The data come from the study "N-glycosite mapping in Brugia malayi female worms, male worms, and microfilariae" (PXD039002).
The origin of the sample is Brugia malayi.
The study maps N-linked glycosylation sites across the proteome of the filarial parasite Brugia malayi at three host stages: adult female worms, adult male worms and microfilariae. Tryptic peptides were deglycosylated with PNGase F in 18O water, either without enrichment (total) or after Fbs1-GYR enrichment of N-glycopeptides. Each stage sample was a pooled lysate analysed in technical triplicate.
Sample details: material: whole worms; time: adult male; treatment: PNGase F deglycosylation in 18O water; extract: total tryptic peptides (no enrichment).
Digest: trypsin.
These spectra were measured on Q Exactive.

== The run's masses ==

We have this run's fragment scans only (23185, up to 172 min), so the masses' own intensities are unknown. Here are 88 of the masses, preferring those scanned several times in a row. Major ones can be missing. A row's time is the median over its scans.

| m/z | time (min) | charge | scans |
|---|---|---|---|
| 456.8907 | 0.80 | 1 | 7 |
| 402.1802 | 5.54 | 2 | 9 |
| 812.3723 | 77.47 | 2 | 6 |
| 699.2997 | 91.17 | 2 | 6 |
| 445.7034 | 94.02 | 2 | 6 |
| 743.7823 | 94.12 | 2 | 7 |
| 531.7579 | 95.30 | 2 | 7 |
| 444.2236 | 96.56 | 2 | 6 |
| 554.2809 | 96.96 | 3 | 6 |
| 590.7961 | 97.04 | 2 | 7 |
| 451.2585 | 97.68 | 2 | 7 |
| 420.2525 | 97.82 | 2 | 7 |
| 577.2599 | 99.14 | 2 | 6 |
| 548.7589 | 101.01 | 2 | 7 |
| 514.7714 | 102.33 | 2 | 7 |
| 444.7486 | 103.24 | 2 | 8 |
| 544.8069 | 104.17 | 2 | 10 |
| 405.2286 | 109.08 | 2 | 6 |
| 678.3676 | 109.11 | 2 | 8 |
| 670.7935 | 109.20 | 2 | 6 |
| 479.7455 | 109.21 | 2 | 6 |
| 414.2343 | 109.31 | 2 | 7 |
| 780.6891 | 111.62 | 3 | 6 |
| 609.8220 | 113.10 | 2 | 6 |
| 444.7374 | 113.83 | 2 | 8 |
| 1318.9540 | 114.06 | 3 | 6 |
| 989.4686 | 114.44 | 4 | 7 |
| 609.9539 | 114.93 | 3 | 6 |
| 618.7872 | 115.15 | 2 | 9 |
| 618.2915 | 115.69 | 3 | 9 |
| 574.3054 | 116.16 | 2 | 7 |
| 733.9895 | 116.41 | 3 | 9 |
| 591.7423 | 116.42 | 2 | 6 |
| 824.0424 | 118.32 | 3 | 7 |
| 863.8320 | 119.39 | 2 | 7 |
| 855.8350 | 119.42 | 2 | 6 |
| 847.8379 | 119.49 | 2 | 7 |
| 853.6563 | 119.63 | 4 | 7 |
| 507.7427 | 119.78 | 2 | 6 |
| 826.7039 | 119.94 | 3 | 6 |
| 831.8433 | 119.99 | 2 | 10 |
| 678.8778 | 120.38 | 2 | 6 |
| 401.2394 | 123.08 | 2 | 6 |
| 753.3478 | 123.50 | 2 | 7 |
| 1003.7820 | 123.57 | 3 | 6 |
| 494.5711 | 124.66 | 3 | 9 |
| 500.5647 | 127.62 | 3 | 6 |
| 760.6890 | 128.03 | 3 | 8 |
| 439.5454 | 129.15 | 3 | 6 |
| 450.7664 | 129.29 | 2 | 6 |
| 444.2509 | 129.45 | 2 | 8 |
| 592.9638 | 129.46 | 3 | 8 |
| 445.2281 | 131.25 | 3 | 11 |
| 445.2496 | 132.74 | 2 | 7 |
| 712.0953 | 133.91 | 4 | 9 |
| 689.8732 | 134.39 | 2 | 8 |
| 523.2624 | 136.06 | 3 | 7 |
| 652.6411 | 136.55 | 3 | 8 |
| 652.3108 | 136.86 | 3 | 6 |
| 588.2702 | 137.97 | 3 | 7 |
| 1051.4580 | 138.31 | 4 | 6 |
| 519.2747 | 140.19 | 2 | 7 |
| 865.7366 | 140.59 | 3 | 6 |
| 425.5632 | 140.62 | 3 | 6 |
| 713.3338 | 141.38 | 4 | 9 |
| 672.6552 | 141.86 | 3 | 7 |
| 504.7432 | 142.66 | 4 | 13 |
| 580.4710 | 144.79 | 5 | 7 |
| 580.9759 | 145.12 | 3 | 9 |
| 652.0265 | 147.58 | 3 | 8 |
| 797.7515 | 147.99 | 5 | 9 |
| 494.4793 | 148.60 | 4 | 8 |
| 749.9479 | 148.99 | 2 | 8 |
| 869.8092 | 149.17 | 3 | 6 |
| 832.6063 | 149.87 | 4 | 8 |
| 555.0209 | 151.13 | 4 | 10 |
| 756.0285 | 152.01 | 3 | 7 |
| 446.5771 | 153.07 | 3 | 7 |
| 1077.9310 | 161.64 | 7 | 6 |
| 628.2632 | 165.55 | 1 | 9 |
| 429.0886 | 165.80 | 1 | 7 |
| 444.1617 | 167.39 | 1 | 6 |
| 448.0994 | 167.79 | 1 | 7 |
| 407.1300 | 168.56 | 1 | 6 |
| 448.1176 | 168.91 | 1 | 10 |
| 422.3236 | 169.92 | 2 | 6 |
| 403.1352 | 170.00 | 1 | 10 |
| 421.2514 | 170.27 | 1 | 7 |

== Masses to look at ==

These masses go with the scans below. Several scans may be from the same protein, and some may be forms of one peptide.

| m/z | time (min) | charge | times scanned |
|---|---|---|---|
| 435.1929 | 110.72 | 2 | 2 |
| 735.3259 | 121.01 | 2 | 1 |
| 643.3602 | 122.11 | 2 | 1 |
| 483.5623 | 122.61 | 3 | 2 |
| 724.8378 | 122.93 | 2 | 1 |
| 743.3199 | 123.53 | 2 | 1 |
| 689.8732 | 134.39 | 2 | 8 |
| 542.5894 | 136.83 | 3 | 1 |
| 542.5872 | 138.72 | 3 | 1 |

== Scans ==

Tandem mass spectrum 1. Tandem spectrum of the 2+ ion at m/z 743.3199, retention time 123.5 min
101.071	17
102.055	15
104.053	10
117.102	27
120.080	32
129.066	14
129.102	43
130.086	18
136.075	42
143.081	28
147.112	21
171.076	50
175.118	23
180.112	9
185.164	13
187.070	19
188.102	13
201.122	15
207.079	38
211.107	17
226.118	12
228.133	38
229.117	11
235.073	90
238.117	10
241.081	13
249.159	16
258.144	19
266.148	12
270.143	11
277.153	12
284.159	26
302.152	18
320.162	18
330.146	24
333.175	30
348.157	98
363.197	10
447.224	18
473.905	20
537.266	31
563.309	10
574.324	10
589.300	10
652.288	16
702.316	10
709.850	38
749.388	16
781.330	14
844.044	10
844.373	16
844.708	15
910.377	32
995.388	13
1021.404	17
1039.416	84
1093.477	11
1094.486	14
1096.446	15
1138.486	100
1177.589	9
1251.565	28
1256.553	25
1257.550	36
Ion assignments:
mz,ion
102.055,immonium E
104.053,immonium M
120.080,immonium F
129.102,y1-H2O
130.086,y1-NH3
147.112,y1
171.076,b2-CH4SO
187.070,int. GE
201.122,int. SI
207.079,a2
211.107,int. VE-H2O
229.117,int. VE
235.073,b2
258.144,y2-H2O
284.159,b3-CH4SO
320.162,a3
330.146,b3-H2O
333.175,y3
348.157,b3
447.224,b4
537.266,y5
652.288,y6
781.330,y7
910.377,y8
1021.404,y9-H2O
1039.416,y9
1138.486,y10
1251.565,y11
Assignment: M[+15.9949]SIVEEEDGFGEK (0.90)

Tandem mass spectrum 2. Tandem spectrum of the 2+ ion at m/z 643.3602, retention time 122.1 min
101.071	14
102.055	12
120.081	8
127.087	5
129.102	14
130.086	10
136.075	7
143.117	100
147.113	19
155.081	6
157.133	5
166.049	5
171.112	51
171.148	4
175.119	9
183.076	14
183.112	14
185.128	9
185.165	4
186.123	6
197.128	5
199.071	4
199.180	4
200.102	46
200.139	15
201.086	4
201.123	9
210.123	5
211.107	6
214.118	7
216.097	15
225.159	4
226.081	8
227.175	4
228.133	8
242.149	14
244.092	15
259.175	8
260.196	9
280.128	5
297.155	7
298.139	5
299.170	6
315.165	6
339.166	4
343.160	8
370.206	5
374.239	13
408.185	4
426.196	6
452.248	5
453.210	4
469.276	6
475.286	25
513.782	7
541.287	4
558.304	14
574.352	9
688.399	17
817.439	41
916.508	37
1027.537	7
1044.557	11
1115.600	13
Ion assignments:
mz,ion
101.071,immonium Q
102.055,immonium E
129.102,y1-H2O
130.086,y1-NH3
143.117,a2
147.113,y1
157.133,int. IA-CO
171.112,b2
183.112,int. VT-H2O
185.128,int. IA
186.123,int. NV-CO
200.102,int. AQ
200.139,int. QV-CO
201.123,int. VT
214.118,int. NV
216.097,int. TN
226.081,int. EN-H2O
228.133,int. QV
242.149,b3
244.092,int. EN
260.196,y2
297.155,int. NVT-H2O
299.170,int. AQV
315.165,int. NVT
343.160,int. VEN
370.206,b4
374.239,y3
452.248,b5-NH3
469.276,b5
475.286,y4
513.782,y9-H2O++
558.304,y10++
574.352,y5
688.399,y6
817.439,y7
916.508,y8
1027.537,y9-NH3
1044.557,y9
1115.600,y10
Assignment: GIAQVENVTNIK (0.99)

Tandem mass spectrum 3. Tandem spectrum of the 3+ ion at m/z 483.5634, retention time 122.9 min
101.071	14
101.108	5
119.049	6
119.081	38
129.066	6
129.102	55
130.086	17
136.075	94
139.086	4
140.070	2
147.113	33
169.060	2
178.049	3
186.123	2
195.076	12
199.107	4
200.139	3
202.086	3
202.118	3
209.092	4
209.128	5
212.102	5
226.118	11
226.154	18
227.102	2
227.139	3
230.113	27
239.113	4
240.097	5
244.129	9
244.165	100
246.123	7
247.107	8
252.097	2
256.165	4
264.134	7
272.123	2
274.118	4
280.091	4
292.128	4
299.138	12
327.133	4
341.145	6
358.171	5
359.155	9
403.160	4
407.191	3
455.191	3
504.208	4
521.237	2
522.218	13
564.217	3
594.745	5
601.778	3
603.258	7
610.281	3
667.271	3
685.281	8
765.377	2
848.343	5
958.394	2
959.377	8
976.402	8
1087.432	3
Ion assignments:
mz,ion
101.071,immonium Q
101.108,immonium K
129.102,y1-H2O
130.086,y1-NH3
136.075,immonium Y
147.113,y1
202.118,a2
212.102,b2-H2O
226.154,y2-H2O
227.139,y2-NH3
230.113,b2
244.129,int. DK
244.165,y2
264.134,int. QY-CO
292.128,int. QY
299.138,int. YY-CO
327.133,int. YY
341.145,b3-NH3
358.171,b3
359.155,int. DKD
407.191,y9+++
455.191,int. QYY
504.208,b4-NH3
521.237,b4
522.218,int. YDKD
594.745,b9-NH3++
603.258,b9++
610.281,y9++
667.271,b5-NH3
765.377,y6
Assignment: TQQYYYDKDPK (0.98)

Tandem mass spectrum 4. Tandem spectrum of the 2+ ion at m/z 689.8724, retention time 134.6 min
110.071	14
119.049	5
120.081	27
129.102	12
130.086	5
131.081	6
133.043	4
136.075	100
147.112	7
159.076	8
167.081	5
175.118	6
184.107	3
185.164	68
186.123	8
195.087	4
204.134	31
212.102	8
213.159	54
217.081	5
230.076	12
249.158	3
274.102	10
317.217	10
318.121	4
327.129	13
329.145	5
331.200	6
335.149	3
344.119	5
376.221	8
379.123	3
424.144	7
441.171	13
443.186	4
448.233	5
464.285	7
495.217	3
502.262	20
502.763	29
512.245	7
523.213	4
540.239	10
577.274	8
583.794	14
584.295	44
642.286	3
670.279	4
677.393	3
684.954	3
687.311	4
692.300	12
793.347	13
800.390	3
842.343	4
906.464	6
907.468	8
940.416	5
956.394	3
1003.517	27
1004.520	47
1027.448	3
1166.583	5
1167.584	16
Ion assignments:
mz,ion
120.081,immonium F
129.102,y1-H2O
130.086,y1-NH3
136.075,immonium Y
147.112,y1
184.107,int. PN-CO
185.164,a2
186.123,y2-H2O
204.134,y2
212.102,int. PN
213.159,b2
230.076,int. ND
317.217,y3
327.129,int. PND
329.145,int. DNV
344.119,int. NDN
376.221,b3
441.171,int. PNDN
443.186,int. NDNV
464.285,y4
502.262,y9++
540.239,int. PNDNV
583.794,y10++
677.393,y6
687.311,int. PNDNVF
906.464,y8
1003.517,y9
1166.583,y10
Assignment: VLYPNDNVFIGK (0.99)
Likely also present: TGDLGGHGTC[+57.0215]SSFTDEIC[+57.0215]R, charge 3, m/z 690.63; its peaks: b2 159.076, y1 175.118, b3 274.102, y2 335.149, y3 448.233, y4 577.274, y5 692.300, y6 793.347, y7 940.416, y8 1027.448

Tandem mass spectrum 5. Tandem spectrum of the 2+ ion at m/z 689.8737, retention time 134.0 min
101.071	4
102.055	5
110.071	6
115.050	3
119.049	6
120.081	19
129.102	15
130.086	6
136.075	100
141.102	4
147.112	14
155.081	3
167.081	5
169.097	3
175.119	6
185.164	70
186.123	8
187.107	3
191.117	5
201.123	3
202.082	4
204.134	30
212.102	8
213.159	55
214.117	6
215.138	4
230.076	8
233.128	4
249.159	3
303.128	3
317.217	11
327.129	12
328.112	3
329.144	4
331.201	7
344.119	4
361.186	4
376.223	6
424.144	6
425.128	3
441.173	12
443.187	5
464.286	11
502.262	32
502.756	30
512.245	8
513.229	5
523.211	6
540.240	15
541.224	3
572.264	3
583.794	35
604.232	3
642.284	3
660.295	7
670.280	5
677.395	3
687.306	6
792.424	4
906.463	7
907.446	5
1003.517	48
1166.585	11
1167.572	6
Same precursor as scan 4. Recurring here: scan 4's y3, y4, y6, y8, y9, y9++, y10 and y10++.
Ion assignments:
mz,ion
120.081,immonium F
129.102,y1-H2O
130.086,y1-NH3
136.075,immonium Y
147.112,y1
185.164,a2
186.123,y2-H2O
187.107,y2-NH3
202.082,int. ND-CO
204.134,y2
212.102,int. PN
213.159,b2
214.117,int. NV
230.076,int. ND
317.217,y3
327.129,int. PND
329.144,int. DNV
344.119,int. NDN
361.186,int. NVF
376.223,b3
441.173,int. PNDN
443.187,int. NDNV
464.286,y4
502.262,y9++
540.240,int. PNDNV
583.794,y10++
677.395,y6
687.306,int. PNDNVF
792.424,y7
906.463,y8
1003.517,y9
1166.585,y10
Assignment: VLYPNDNVFIGK (0.99)

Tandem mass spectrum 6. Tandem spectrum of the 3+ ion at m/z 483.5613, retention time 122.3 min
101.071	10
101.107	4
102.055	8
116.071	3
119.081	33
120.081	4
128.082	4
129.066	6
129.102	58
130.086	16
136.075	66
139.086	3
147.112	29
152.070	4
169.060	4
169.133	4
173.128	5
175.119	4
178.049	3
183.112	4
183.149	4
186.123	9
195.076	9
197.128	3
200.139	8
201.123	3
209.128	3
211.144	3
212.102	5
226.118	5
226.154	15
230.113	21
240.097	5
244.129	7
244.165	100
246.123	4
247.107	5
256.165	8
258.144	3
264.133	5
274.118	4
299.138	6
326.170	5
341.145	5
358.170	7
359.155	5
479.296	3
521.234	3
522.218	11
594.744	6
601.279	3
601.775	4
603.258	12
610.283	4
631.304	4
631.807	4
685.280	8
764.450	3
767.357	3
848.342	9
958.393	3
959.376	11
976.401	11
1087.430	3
Same precursor as scan 3. The peaks in common include scan 3's b2, b3, b4, b9++, y1, y2 and y9++.
Ion assignments:
mz,ion
101.071,immonium Q
101.107,immonium K
129.102,y1-H2O
130.086,y1-NH3
136.075,immonium Y
147.112,y1
212.102,b2-H2O
226.154,y2-H2O
230.113,b2
244.129,int. DK
244.165,y2
341.145,b3-NH3
358.170,b3
359.155,int. DKD
521.234,b4
522.218,int. YDKD
594.744,b9-NH3++
601.279,y9-H2O++
601.775,y9-NH3++
603.258,b9++
610.283,y9++
Assignment: TQQYYYDKDPK (0.99)

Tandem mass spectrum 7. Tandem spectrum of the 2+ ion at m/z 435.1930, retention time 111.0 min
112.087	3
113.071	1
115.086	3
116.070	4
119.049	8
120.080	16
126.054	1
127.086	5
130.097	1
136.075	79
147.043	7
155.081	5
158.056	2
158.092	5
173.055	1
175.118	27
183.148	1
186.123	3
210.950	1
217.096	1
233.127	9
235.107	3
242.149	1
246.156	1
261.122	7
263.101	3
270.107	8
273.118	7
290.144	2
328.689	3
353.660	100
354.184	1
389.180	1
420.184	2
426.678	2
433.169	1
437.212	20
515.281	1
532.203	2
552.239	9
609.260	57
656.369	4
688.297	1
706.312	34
Ion assignments:
mz,ion
112.087,immonium R-NH3
120.080,immonium F
127.086,int. PG-CO
136.075,immonium Y
155.081,int. PG
158.092,y1-NH3
173.055,int. GD
175.118,y1
233.127,a2
235.107,int. DF-CO
261.122,b2
263.101,int. DF
270.107,int. PGD
273.118,y2-NH3
290.144,y2
353.660,y6++
420.184,y3-NH3
426.678,precursor-NH3++
433.169,b4
437.212,y3
532.203,int. PGDFD
552.239,y4
609.260,y5
688.297,y6-H2O
706.312,y6
Assignment: YPGDFDR (0.99)

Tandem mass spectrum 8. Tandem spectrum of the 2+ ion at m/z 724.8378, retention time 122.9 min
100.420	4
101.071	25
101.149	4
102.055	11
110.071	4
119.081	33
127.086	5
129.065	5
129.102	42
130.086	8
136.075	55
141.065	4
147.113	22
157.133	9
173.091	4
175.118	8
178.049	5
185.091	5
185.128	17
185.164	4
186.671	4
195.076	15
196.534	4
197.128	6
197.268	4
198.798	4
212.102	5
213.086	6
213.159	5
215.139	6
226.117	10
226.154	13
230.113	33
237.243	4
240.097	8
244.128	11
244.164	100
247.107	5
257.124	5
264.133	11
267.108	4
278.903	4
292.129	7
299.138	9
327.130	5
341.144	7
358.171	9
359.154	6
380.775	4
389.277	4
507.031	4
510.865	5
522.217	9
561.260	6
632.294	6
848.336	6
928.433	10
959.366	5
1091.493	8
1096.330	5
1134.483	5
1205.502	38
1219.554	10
The same neutral mass as scan 6, at another charge. Recurring here: that scan's b2, b3, y1 and y2.
Ion assignments:
mz,ion
101.071,immonium Q
129.102,y1-H2O
130.086,y1-NH3
136.075,immonium Y
147.113,y1
212.102,b2-H2O
213.086,b2-NH3
226.154,y2-H2O
230.113,b2
244.128,int. DK
244.164,y2
257.124,int. QQ
264.133,int. QY-CO
292.129,int. QY
299.138,int. YY-CO
327.130,int. YY
341.144,b3-NH3
358.171,b3
359.154,int. DKD
522.217,int. YDKD
928.433,y7
1091.493,y8
1205.502,b9
1219.554,y9
Assignment: TQQYYYDKDPK (0.99)

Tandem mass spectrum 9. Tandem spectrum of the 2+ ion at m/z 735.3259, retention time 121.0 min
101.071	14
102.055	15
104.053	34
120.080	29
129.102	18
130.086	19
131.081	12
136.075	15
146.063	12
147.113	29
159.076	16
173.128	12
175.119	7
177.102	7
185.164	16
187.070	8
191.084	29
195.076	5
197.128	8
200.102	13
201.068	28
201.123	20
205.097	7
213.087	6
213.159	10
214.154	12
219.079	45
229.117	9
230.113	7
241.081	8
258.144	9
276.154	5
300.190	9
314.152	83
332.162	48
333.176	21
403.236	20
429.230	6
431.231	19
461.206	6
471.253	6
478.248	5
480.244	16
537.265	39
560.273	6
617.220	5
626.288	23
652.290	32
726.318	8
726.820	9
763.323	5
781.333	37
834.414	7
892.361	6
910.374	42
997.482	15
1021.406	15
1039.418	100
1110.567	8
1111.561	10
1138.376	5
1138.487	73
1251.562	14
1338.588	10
Relative to scan 1, this peptide measures about 15.99 Da lighter. Recurring here: that scan's y3, y5, y6, y7, y8, y9, y10 and y11. Shifted by that mass: that scan's b2 to 219.079, b3 to 332.162, b4 to 431.231.
Ion assignments:
mz,ion
102.055,immonium E
104.053,immonium M
120.080,immonium F
129.102,y1-H2O
130.086,y1-NH3
147.113,y1
159.076,int. GE-CO
173.128,int. SI-CO
177.102,int. GF-CO
185.164,int. IV-CO
187.070,int. GE
191.084,a2
201.068,b2-H2O
201.123,int. SI
205.097,int. GF
213.159,int. IV
219.079,b2
229.117,int. VE
258.144,y2-H2O
276.154,y2
300.190,int. SIV
314.152,b3-H2O
332.162,b3
333.176,y3
403.236,a4
429.230,int. SIVE
431.231,b4
480.244,y4
537.265,y5
560.273,b5
626.288,y11++
652.290,y6
726.318,precursor-H2O++
726.820,precursor-H2O++ isotope
763.323,y7-H2O
781.333,y7
892.361,y8-H2O
910.374,y8
1021.406,y9-H2O
1039.418,y9
1138.487,y10
1251.562,y11
Assignment: MSIVEEEDGFGEK (0.99)

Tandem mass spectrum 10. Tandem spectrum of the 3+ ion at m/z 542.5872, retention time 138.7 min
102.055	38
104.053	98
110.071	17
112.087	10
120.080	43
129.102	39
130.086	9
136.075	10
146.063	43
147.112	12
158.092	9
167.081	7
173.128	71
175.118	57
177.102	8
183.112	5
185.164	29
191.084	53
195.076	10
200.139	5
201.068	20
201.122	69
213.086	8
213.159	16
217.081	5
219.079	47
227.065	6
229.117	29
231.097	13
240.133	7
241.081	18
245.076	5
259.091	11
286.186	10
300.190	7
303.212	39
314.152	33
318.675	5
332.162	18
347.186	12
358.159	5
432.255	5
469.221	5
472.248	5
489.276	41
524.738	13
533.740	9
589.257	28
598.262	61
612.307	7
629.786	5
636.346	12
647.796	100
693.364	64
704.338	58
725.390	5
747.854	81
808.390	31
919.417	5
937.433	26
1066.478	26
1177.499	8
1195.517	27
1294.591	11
Against scan 9, the neutral mass is about 156.10 Da heavier. The peaks in common include that scan's b2 and b3. Moved by the same mass: scan 9's y1 to 303.212 (y2 here), y2 to 432.255 (y3 here), y3 to 489.276 (y4 here), y4 to 636.346 (y5 here), y5 to 693.364 (y6 here).
Ion assignments:
mz,ion
102.055,immonium E
104.053,immonium M
112.087,immonium R-NH3
120.080,immonium F
158.092,y1-NH3
173.128,int. SI-CO
175.118,y1
183.112,int. SI-H2O
185.164,int. IV-CO
191.084,a2
201.068,b2-H2O
201.122,int. SI
213.159,int. IV
217.081,int. ED-CO
219.079,b2
227.065,int. ED-H2O
229.117,int. VE
231.097,int. EE-CO
241.081,int. EE-H2O
245.076,int. ED
259.091,int. EE
286.186,y2-NH3
300.190,int. SIV
303.212,y2
314.152,b3-H2O
318.675,y5++
332.162,b3
347.186,y6++
358.159,int. VEE
432.255,y3
469.221,y8++
472.248,y4-NH3
489.276,y4
524.738,y9-H2O++
533.740,y9++
589.257,y10-H2O++
598.262,y10++
636.346,y5
647.796,y11++
693.364,y6
704.338,y12++
747.854,y13++
808.390,y7
919.417,y8-H2O
937.433,y8
1066.478,y9
1177.499,y10-H2O
1195.517,y10
1294.591,y11
Assignment: MSIVEEEDGFGEKR (0.99)

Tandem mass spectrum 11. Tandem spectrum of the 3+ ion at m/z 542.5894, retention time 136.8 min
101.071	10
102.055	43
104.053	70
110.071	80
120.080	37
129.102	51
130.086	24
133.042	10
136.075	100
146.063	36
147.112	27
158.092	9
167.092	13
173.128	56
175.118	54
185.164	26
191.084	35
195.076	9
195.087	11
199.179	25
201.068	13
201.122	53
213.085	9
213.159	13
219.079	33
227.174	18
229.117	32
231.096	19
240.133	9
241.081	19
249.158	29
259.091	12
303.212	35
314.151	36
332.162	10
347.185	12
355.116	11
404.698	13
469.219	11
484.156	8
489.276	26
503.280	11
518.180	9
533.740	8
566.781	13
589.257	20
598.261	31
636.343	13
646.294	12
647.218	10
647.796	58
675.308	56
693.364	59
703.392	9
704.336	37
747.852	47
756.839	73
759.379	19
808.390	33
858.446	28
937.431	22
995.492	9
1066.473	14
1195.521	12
Same precursor as scan 10, but 2 min earlier. Recurring here: scan 10's y8++, y9, y9++, y10, y10++, y11++, y12++ and y13++.
Ion assignments:
mz,ion
102.055,immonium E
104.053,immonium M
120.080,immonium F
158.092,y1-NH3
173.128,int. SI-CO
175.118,y1
185.164,int. IV-CO
191.084,a2
201.068,b2-H2O
201.122,int. SI
213.159,int. IV
219.079,b2
229.117,int. VE
231.096,int. EE-CO
241.081,int. EE-H2O
259.091,int. EE
303.212,y2
314.151,b3-H2O
332.162,b3
347.185,y6++
404.698,y7++
469.219,y8++
489.276,y4
533.740,y9++
589.257,y10-H2O++
598.261,y10++
636.343,y5
647.796,y11++
693.364,y6
704.336,y12++
747.852,y13++
808.390,y7
937.431,y8
1066.473,y9
1195.521,y10
Assignment: MSIVEEEDGFGEKR (0.99)

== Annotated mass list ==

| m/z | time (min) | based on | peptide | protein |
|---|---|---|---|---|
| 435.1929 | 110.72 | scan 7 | YPGDFDR | bma-pygl-1 |
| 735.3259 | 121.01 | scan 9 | MSIVEEEDGFGEK | bma-pygl-1 |
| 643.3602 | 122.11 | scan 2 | GIAQVENVTNIK | bma-pygl-1 |
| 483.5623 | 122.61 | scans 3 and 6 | TQQYYYDKDPK | bma-pygl-1 |
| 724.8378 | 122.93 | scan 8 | TQQYYYDKDPK | bma-pygl-1 |
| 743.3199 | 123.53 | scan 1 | M[+15.9949]SIVEEEDGFGEK | bma-pygl-1 |
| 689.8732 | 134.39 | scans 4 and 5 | VLYPNDNVFIGK | bma-pygl-1 |
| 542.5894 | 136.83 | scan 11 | MSIVEEEDGFGEKR | bma-pygl-1 |
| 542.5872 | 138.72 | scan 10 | MSIVEEEDGFGEKR | bma-pygl-1 |

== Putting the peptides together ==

- Scans 1, 2, 3, 4, 5, 6, 7, 8, 9, 10 and 11: 6 peptides of Alpha-1,4 glucan phosphorylase (bma-pygl-1, A0A0K0JKZ9). These scans cover residues 17-28, 70-80, 279-290, 419-425 and 429-442 of its 854 residues.